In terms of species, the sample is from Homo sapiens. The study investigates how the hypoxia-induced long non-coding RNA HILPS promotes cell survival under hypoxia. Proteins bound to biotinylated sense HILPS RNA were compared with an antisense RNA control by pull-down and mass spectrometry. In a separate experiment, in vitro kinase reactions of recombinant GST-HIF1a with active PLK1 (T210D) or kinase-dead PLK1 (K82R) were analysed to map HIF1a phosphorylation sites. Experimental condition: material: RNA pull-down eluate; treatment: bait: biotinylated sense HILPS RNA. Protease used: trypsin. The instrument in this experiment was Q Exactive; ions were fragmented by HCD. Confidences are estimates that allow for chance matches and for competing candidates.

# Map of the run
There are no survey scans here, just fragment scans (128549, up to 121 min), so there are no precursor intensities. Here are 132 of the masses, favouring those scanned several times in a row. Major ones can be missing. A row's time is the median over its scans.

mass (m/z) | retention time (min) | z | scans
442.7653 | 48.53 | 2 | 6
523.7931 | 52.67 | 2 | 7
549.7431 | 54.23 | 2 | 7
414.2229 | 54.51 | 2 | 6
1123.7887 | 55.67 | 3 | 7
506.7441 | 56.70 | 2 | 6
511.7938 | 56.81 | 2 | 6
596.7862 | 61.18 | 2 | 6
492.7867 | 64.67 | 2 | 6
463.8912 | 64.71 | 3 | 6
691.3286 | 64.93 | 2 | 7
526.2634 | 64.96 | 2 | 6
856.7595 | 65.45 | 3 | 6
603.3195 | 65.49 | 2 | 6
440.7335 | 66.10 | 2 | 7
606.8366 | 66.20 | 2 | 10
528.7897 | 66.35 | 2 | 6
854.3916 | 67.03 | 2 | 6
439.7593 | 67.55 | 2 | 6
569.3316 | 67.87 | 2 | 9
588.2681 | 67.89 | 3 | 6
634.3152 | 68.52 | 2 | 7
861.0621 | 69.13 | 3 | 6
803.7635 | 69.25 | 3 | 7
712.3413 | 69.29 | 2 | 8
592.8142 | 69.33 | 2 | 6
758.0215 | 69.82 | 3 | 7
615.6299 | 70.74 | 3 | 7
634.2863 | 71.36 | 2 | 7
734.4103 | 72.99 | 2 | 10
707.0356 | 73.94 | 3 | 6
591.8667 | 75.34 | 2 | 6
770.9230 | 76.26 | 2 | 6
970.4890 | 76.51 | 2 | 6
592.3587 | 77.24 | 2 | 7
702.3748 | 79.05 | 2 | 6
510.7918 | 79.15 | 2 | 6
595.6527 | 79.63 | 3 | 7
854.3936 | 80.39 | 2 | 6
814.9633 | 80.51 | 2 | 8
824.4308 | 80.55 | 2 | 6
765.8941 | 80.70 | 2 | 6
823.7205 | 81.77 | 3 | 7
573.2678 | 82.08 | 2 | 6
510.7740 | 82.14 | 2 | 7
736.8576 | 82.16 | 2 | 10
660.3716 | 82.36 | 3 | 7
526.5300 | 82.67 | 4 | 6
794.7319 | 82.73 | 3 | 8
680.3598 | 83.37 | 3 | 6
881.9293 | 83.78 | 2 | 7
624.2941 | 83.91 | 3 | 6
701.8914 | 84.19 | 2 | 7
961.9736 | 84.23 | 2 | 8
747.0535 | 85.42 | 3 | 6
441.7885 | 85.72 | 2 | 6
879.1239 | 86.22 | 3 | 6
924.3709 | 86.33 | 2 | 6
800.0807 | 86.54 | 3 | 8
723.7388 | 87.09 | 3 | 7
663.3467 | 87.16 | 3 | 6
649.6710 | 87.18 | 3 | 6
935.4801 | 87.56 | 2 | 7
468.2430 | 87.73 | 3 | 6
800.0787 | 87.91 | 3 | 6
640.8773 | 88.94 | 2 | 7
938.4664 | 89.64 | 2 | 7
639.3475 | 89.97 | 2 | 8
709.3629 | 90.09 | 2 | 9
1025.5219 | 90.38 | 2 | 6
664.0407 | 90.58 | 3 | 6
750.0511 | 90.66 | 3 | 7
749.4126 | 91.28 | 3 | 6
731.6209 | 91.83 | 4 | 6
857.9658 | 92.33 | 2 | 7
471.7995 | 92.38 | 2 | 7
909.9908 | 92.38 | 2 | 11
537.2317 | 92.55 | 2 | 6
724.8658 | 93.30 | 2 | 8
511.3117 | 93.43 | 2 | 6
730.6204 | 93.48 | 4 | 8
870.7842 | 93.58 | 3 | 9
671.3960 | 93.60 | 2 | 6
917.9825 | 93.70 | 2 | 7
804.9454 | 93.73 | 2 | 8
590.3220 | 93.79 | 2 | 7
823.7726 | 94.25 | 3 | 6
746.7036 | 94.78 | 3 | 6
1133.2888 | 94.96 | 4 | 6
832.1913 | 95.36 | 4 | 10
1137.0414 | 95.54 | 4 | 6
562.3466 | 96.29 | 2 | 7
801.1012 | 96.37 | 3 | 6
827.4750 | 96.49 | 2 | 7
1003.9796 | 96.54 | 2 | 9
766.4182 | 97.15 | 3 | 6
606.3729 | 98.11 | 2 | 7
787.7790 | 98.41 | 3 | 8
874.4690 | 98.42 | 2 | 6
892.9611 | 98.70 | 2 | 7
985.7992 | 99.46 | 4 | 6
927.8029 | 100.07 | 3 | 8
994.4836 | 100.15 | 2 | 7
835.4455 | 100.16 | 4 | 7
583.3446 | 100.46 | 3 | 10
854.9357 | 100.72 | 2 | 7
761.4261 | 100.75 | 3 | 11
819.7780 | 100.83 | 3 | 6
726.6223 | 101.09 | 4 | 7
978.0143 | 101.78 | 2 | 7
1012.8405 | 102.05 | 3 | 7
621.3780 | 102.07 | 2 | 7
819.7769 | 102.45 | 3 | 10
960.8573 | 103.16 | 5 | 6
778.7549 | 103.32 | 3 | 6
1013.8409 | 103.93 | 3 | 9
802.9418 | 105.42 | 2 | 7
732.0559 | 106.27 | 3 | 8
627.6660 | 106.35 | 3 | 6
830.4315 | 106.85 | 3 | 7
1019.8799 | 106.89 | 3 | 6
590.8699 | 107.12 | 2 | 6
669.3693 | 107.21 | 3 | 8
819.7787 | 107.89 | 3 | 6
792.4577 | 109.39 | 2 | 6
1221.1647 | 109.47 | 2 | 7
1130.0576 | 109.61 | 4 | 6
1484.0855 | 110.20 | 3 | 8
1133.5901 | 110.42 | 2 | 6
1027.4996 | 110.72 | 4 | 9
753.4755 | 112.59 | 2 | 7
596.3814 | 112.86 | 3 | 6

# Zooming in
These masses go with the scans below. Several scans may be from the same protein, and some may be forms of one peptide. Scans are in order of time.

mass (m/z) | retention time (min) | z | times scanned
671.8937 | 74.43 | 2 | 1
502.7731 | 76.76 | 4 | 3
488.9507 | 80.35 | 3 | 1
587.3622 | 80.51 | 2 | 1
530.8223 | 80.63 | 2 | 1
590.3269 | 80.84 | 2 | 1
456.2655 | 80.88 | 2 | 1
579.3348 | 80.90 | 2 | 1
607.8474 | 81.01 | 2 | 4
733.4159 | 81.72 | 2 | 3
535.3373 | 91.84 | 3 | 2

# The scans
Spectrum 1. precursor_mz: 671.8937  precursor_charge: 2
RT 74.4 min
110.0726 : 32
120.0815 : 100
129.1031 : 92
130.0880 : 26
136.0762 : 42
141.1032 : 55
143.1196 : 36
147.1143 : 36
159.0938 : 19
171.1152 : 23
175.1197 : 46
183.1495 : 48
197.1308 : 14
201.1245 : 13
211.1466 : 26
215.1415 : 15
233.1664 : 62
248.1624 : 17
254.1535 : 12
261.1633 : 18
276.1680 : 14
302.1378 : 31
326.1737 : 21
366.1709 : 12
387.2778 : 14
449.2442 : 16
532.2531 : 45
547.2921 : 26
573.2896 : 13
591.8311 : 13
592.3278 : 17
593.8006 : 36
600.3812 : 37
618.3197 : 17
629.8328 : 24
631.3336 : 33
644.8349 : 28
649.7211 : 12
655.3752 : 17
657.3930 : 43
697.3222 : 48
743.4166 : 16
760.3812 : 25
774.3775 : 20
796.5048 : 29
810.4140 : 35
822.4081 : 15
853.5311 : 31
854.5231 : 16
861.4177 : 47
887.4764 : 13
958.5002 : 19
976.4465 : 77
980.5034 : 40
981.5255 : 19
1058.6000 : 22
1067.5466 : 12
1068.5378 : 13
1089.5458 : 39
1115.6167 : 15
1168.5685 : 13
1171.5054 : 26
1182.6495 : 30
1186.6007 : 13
Ions assigned: y1 = 147.1143, y2 = 248.1624, y6 = 600.3812, y8 = 796.5048, y10 = 1115.6167, b4 = 547.2921, b6 = 743.4166, y1-H2O = 129.1031, y1-NH3 = 130.0880, b2-NH3 = 211.1466, imm F = 120.0815
Candidates, best first: {"KVFD[Carbamidomethyl]PVPVGVTK": "35%"}

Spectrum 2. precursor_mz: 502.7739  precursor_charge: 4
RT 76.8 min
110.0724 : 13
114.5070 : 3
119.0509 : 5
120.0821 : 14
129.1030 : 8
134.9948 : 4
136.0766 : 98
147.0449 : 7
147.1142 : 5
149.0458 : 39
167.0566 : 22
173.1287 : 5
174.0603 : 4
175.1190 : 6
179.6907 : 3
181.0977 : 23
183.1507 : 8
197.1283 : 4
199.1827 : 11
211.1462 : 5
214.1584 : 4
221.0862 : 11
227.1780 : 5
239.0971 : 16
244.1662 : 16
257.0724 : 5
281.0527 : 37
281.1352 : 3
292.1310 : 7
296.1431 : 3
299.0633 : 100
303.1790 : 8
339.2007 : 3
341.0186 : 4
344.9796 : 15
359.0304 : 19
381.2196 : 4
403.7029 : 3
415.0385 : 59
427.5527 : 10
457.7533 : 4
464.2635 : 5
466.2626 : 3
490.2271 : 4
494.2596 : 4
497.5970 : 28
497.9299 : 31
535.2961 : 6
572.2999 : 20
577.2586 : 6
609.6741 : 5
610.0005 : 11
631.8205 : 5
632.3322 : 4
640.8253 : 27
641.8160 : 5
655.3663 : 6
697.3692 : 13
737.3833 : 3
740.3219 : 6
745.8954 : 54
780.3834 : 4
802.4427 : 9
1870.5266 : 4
Ions assigned: y1 = 175.1190, y2 = 303.1790, y4^2 = 281.1352, y7^2 = 464.2635, y9^2 = 572.2999, y10^2 = 640.8253, y10^3 = 427.5527, y11^2 = 697.3692, y12^2 = 745.8954, y12^3 = 497.5970, y13^2 = 802.4427, y13^3 = 535.2961, b2 = 292.1310, y10-H2O^2 = 631.8205, y12-NH3^2 = 737.3833, imm H = 110.0724, imm Y = 136.0766, y12^3 iso1 = 497.9299
Candidates, best first: {"YQILPLHSQ[Deamidated]IPREEQR": "95%"}

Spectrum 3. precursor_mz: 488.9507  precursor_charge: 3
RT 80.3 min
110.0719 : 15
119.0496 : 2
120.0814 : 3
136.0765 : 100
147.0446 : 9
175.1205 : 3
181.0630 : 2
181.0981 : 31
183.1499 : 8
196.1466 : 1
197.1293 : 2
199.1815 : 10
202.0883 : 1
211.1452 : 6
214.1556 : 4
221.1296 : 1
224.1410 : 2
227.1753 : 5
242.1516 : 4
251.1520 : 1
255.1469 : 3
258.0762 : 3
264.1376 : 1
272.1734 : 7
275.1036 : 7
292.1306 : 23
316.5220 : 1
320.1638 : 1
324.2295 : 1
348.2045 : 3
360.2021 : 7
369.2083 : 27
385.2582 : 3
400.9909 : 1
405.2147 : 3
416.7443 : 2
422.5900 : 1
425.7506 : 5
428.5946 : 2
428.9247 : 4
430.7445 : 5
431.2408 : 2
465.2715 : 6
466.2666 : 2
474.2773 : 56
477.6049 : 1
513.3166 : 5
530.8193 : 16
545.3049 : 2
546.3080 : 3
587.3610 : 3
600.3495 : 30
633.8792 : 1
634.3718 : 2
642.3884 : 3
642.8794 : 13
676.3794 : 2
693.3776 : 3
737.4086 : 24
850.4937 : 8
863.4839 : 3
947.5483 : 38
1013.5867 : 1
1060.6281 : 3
Compared with scan 2, this peptide measures about 543.24 Da lighter. Shared peaks include that scan's b2 and y1. Moved by the same mass, divided by the ion's charge: scan 2's y10^2 to 369.2083 (y6^2 here), y11^2 to 425.7506 (y7^2 here), y12^2 to 474.2773 (y8^2 here), y13^2 to 530.8193 (y9^2 here).
Ions assigned: y1 = 175.1205, y2 = 272.1734, y3 = 385.2582, y4 = 513.3166, y5 = 600.3495, y6 = 737.4086, y6^2 = 369.2083, y7 = 850.4937, y7^2 = 425.7506, y8 = 947.5483, y8^2 = 474.2773, y9 = 1060.6281, y9^2 = 530.8193, y10^2 = 587.3610, b2 = 292.1306, b3 = 405.2147, y2-NH3 = 255.1469, y6-H2O^2 = 360.2021, y7-H2O^2 = 416.7443, y8-H2O^2 = 465.2715, y11-H2O^2 = 642.3884, y11-NH3^2 = 642.8794, b2-NH3 = 275.1036, a2 = 264.1376, internal LP-CO = 183.1499, internal IL-CO = 199.1815, internal LP = 211.1452, internal QI-CO = 214.1556, internal IL = 227.1753, internal QI = 242.1516, internal LH = 251.1520, internal ILP = 324.2295, internal PLH = 348.2045, internal PLHSQI = 676.3794, imm H = 110.0719, imm Y = 136.0765
Candidates, best first: {"YQILPLHSQIPR": "99%"}

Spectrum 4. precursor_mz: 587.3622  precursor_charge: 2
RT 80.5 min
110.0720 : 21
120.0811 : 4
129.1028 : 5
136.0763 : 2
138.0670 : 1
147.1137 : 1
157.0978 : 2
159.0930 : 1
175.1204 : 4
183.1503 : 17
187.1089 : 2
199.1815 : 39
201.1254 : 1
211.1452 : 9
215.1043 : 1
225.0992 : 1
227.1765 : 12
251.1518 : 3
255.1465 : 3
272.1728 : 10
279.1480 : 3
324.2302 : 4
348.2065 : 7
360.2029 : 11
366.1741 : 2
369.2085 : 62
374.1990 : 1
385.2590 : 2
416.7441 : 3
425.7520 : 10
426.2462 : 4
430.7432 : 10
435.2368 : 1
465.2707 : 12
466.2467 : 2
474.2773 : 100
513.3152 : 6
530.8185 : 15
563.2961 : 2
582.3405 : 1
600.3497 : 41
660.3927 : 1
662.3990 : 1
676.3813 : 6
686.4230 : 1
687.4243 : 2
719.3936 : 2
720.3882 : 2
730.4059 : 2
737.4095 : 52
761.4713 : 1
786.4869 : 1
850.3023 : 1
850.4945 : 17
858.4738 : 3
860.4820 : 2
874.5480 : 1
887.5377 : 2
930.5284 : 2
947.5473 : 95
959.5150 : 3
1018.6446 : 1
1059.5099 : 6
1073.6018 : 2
Relative to scan 3, this peptide measures about 291.12 Da lighter. Shared peaks include scan 3's y5, y6, y6^2, y7, y7^2, y8, y8^2 and y9^2.
Ions assigned: y1 = 175.1204, y2 = 272.1728, y3 = 385.2590, y4 = 513.3152, y5 = 600.3497, y6 = 737.4095, y6^2 = 369.2085, y7 = 850.4945, y7^2 = 425.7520, y8 = 947.5473, y8^2 = 474.2773, y9^2 = 530.8185, b2 = 227.1765, b3 = 324.2302, y2-NH3 = 255.1465, y5-H2O = 582.3405, y6-H2O = 719.3936, y6-NH3 = 720.3882, y6-H2O^2 = 360.2029, y7-H2O^2 = 416.7441, y8-NH3 = 930.5284, y8-H2O^2 = 465.2707, a2 = 199.1815, internal LP-CO = 183.1503, internal LP = 211.1452, internal HS = 225.0992, internal LH = 251.1518, internal PLH = 348.2065, internal PLHS = 435.2368, internal LHSQ = 466.2467, internal PLHSQ = 563.2961, internal PLHSQI = 676.3813, imm H = 110.0720
Candidates, best first: {"ILPLHSQIPR": "99%"}

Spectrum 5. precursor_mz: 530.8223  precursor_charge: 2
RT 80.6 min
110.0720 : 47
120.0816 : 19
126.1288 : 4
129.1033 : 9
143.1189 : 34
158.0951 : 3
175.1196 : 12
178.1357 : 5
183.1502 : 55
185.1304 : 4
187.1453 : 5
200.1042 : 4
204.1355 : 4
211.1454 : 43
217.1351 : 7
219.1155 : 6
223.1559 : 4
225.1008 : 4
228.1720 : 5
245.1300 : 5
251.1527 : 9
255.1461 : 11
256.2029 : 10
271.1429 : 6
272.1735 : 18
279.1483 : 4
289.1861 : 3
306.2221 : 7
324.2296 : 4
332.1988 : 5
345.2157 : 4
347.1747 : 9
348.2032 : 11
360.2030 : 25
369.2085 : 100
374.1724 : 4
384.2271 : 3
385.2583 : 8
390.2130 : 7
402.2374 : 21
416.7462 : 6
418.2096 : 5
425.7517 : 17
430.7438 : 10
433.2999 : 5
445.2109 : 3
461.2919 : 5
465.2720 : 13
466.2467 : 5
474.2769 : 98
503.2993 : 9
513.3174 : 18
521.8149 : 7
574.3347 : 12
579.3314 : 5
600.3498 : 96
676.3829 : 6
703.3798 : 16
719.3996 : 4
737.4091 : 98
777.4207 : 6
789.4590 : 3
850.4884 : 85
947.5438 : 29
Relative to scan 4, this peptide measures about 113.08 Da lighter. Recurring here: that scan's y4, y5, y6, y6^2, y7, y7^2, y8 and y8^2. Moved by the same mass: that scan's b3 to 211.1454 (b2 here).
Ions assigned: y1 = 175.1196, y2 = 272.1735, y3 = 385.2583, y4 = 513.3174, y5 = 600.3498, y6 = 737.4091, y6^2 = 369.2085, y7 = 850.4884, y7^2 = 425.7517, y8 = 947.5438, y8^2 = 474.2769, b2 = 211.1454, b3 = 324.2296, b4 = 461.2919, b6 = 676.3829, b7 = 789.4590, y1-NH3 = 158.0951, y2-NH3 = 255.1461, y6-H2O = 719.3996, y6-H2O^2 = 360.2030, y7-H2O^2 = 416.7462, y8-H2O^2 = 465.2720, b3-H2O = 306.2221, a2 = 183.1502, p-H2O^2 = 521.8149, internal LH-CO = 223.1559, internal HS = 225.1008, internal LH = 251.1527, internal PLH = 348.2032, internal LHSQ = 466.2467, imm H = 110.0720
Candidates, best first: {"LPLHSQIPR": "99%"}

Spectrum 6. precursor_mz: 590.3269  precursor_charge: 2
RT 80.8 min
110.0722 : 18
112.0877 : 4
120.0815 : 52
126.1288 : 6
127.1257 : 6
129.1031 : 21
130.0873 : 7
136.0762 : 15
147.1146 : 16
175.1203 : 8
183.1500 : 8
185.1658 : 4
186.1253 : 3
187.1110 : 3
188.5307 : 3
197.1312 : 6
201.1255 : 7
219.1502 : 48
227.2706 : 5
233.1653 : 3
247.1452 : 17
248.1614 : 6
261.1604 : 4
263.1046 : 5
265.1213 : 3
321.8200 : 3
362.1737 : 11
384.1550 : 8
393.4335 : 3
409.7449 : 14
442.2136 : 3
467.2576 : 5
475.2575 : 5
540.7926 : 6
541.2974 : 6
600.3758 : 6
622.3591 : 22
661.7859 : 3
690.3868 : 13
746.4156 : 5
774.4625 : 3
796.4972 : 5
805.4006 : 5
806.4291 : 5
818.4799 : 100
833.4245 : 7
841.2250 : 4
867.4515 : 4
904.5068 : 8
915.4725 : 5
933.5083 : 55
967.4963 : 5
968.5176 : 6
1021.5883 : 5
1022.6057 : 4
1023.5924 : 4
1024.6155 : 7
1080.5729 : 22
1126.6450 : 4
Ions assigned: y1 = 147.1146, y2 = 248.1614, y6 = 600.3758, y8 = 796.4972, y9 = 933.5083, y9^2 = 467.2576, y10 = 1080.5729, y10^2 = 540.7926, b2 = 247.1452, b3 = 384.1550, b8 = 833.4245, y1-H2O = 129.1031, y1-NH3 = 130.0873, a2 = 219.1502, imm F = 120.0815, y10^2 iso1 = 541.2974
Candidates, best first: {"VFDPVPVGVTK and a sodium ion in place of a proton (+21.982 Da), position not fixed by the fragments": "90%"}

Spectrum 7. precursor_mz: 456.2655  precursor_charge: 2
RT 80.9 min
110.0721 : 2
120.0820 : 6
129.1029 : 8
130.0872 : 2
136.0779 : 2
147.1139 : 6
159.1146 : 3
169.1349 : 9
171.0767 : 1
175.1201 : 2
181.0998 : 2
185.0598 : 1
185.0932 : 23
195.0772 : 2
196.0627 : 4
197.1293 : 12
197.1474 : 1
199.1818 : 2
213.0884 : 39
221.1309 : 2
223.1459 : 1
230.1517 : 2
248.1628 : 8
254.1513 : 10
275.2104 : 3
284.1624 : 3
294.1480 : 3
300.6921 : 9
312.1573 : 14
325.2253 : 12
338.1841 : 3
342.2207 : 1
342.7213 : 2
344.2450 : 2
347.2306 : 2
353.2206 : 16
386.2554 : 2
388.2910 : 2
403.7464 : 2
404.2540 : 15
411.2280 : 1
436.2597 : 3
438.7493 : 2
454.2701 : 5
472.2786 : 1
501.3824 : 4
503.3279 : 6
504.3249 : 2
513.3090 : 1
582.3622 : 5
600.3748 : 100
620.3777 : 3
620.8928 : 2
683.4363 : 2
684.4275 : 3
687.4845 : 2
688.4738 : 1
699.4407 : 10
Against scan 6, this peptide measures about 268.12 Da lighter. The peaks in common include scan 6's y1, y2 and y6.
Ions assigned: y1 = 147.1139, y2 = 248.1628, y3 = 347.2306, y4 = 404.2540, y5 = 503.3279, y6 = 600.3748, y6^2 = 300.6921, y7 = 699.4407, b2 = 213.0884, b3 = 312.1573, y1-H2O = 129.1029, y1-NH3 = 130.0872, y2-H2O = 230.1517, y6-H2O = 582.3622, b2-H2O = 195.0772, b3-H2O = 294.1480, a2 = 185.0932, a3 = 284.1624, internal PV-CO = 169.1349, internal PV = 197.1293, internal PVG = 254.1513, internal VPVG = 353.2206, internal PVGVT = 454.2701
Candidates, best first: {"DPVPVGVTK": "99%"}

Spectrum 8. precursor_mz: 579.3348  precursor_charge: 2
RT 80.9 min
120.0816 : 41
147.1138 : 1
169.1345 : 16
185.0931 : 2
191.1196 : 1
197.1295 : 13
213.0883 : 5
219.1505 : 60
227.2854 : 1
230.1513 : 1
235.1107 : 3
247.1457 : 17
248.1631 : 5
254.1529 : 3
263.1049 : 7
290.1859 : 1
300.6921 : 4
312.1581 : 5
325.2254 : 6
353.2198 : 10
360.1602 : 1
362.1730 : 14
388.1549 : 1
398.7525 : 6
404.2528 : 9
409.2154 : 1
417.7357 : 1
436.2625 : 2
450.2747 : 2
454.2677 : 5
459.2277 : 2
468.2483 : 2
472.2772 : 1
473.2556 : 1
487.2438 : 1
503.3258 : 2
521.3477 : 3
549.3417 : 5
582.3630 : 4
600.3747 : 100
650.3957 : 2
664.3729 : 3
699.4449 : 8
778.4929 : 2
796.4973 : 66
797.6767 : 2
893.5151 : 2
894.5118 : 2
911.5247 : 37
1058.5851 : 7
Against scan 6, this peptide measures about 21.98 Da lighter. Recurring here: scan 6's b2, y1, y2, y6 and y8. Moved by the same mass: that scan's b3 to 362.1730, y9 to 911.5247, y10 to 1058.5851.
Ions assigned: y1 = 147.1138, y2 = 248.1631, y4 = 404.2528, y5 = 503.3258, y6 = 600.3747, y6^2 = 300.6921, y7 = 699.4449, y8 = 796.4973, y8^2 = 398.7525, y9 = 911.5247, y10 = 1058.5851, b2 = 247.1457, b3 = 362.1730, b4 = 459.2277, y2-H2O = 230.1513, y6-H2O = 582.3630, y8-H2O = 778.4929, y9-H2O = 893.5151, a2 = 219.1505, internal PV-CO = 169.1345, internal DP-CO = 185.0931, internal PV = 197.1295, internal DP = 213.0883, internal FD-CO = 235.1107, internal PVG = 254.1529, internal FD = 263.1049, internal DPV = 312.1581, internal VPVG = 353.2198, internal FDP = 360.1602, internal PVPVG = 450.2747, internal PVGVT = 454.2677, internal PVPVGV = 549.3417, imm F = 120.0816, y9-H2O iso1 = 894.5118
Candidates, best first: {"VFDPVPVGVTK": "99%"}

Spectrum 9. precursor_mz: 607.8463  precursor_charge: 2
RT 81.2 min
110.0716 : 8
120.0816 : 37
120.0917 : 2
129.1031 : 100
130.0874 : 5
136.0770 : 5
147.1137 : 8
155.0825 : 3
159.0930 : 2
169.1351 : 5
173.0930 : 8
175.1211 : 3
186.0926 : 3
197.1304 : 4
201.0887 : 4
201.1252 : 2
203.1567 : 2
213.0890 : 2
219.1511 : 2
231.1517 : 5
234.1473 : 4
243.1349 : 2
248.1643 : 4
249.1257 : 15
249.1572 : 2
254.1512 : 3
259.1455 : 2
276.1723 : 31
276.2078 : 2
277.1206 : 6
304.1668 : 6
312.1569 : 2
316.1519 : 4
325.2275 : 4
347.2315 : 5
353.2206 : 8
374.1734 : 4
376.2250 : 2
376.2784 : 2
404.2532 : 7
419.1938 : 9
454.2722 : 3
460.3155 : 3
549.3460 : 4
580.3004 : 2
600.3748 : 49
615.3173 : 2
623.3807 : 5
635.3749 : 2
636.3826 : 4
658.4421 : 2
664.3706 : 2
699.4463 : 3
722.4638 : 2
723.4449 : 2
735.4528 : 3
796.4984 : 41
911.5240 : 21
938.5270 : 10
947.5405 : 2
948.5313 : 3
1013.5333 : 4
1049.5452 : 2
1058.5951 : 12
Compared with scan 8, this peptide measures about 57.02 Da heavier. Recurring here: scan 8's y1, y2, y4, y6, y7, y8, y9 and y10. Moved by the same mass: scan 8's b2 to 304.1668, b3 to 419.1938.
Ions assigned: y1 = 147.1137, y2 = 248.1643, y3 = 347.2315, y4 = 404.2532, y6 = 600.3748, y7 = 699.4463, y8 = 796.4984, y9 = 911.5240, y10 = 1058.5951, b2 = 304.1668, b3 = 419.1938, b5 = 615.3173, y1-NH3 = 130.0874, a1 = 129.1031, a2 = 276.1723, internal PV-CO = 169.1351, internal PV = 197.1304, internal VT = 201.1252, internal DP = 213.0890, internal PVG = 254.1512, internal DPV = 312.1569, internal VPVG = 353.2206, internal PVGVT = 454.2722, internal PVPVGV = 549.3460, imm F = 120.0816
Candidates, best first: {"[Carbamidomethyl]-VFDPVPVGVTK": "90%"}

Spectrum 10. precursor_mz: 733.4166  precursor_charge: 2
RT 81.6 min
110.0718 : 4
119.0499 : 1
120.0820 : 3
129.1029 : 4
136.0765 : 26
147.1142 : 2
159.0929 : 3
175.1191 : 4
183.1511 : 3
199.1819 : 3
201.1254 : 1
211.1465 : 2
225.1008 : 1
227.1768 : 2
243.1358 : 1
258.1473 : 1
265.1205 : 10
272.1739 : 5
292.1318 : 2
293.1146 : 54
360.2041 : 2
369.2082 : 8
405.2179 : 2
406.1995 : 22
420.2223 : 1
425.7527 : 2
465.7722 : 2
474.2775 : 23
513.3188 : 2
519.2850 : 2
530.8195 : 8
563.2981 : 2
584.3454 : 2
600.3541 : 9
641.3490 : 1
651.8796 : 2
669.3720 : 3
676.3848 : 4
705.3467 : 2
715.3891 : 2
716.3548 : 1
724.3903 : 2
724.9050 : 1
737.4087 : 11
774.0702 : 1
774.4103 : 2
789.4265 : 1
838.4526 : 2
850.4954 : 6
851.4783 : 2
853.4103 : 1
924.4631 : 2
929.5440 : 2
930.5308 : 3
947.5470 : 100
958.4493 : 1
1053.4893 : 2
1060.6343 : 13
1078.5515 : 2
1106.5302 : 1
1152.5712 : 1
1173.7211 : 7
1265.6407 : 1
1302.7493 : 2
Compared with scan 3, this peptide measures about 0.99 Da heavier. The peaks in common include scan 3's y6, y6^2, y7, y7^2, y8, y8^2, y9 and y9^2. Shifted by that mass: that scan's b2 to 293.1146, b3 to 406.1995.
Ions assigned: y1 = 175.1191, y2 = 272.1739, y4 = 513.3188, y5 = 600.3541, y6 = 737.4087, y6^2 = 369.2082, y7 = 850.4954, y7^2 = 425.7527, y8 = 947.5470, y8^2 = 474.2775, y9 = 1060.6343, y9^2 = 530.8195, y10 = 1173.7211, y11 = 1302.7493, y11^2 = 651.8796, b2 = 293.1146, b3 = 406.1995, b4 = 519.2850, y6-H2O^2 = 360.2041, y8-H2O = 929.5440, y8-NH3 = 930.5308, a2 = 265.1205, p-NH3^2 = 724.9050, internal LP-CO = 183.1511, internal IL-CO = 199.1819, internal LP = 211.1465, internal HS = 225.1008, internal IL = 227.1768, internal Q[Deamidated]I = 243.1358, internal PLHSQ = 563.2981, internal PLHSQI = 676.3848, imm H = 110.0718, imm Y = 136.0765
Candidates, best first: {"YQ[Deamidated]ILPLHSQIPR": "99%"}

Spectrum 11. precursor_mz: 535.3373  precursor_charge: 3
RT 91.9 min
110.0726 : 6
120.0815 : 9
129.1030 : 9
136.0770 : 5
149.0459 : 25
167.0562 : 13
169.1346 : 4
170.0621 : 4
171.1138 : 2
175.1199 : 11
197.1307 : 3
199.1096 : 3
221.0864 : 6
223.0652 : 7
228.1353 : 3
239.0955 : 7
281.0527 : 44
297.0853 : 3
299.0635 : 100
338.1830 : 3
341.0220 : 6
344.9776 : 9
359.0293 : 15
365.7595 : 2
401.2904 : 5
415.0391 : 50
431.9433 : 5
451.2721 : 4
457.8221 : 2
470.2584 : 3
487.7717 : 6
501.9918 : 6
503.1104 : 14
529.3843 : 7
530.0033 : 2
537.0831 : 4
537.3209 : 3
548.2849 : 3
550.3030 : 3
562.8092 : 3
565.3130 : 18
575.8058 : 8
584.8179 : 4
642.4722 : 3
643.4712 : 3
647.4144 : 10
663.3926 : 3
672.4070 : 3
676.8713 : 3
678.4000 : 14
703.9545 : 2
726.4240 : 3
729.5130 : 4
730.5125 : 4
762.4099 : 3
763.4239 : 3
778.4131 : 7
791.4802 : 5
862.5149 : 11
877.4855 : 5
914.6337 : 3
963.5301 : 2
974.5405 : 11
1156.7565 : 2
Ions assigned: y1 = 175.1199, y3 = 401.2904, y4 = 529.3843, y5 = 642.4722, y6 = 729.5130, b2 = 199.1096, b7 = 762.4099, a2 = 171.1138, imm H = 110.0726
Candidates, best first: {"TPLHEIALSIKLLR": "90%"}

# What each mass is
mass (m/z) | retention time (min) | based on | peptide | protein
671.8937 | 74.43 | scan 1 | KVFD[Carbamidomethyl]PVPVGVTK (only a guess) | DHX9, if the peptide is right
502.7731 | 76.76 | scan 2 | YQILPLHSQ[Deamidated]IPREEQR | DHX9
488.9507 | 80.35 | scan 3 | YQILPLHSQIPR | DHX9
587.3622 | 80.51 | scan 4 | ILPLHSQIPR | DHX9
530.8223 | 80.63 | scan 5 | LPLHSQIPR | DHX9
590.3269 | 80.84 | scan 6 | VFDPVPVGVTK plus a sodium ion in place of a proton (+21.982 Da), site not determined | DHX9
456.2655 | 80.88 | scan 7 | DPVPVGVTK | DHX9
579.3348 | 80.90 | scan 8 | VFDPVPVGVTK | DHX9
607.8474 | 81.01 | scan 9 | [Carbamidomethyl]-VFDPVPVGVTK | DHX9
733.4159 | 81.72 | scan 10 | YQ[Deamidated]ILPLHSQIPR | DHX9
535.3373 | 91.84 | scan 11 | TPLHEIALSIKLLR | DHX9

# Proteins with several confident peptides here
- Scans 2, 3, 4, 5, 6, 7, 8, 9, 10 and 11: 7 peptides of ATP-dependent RNA helicase A (DHX9, Q08211). These scans cover residues 681-696, 698-708 and 796-809 of its 1270 residues. Scan 1 may belong here too.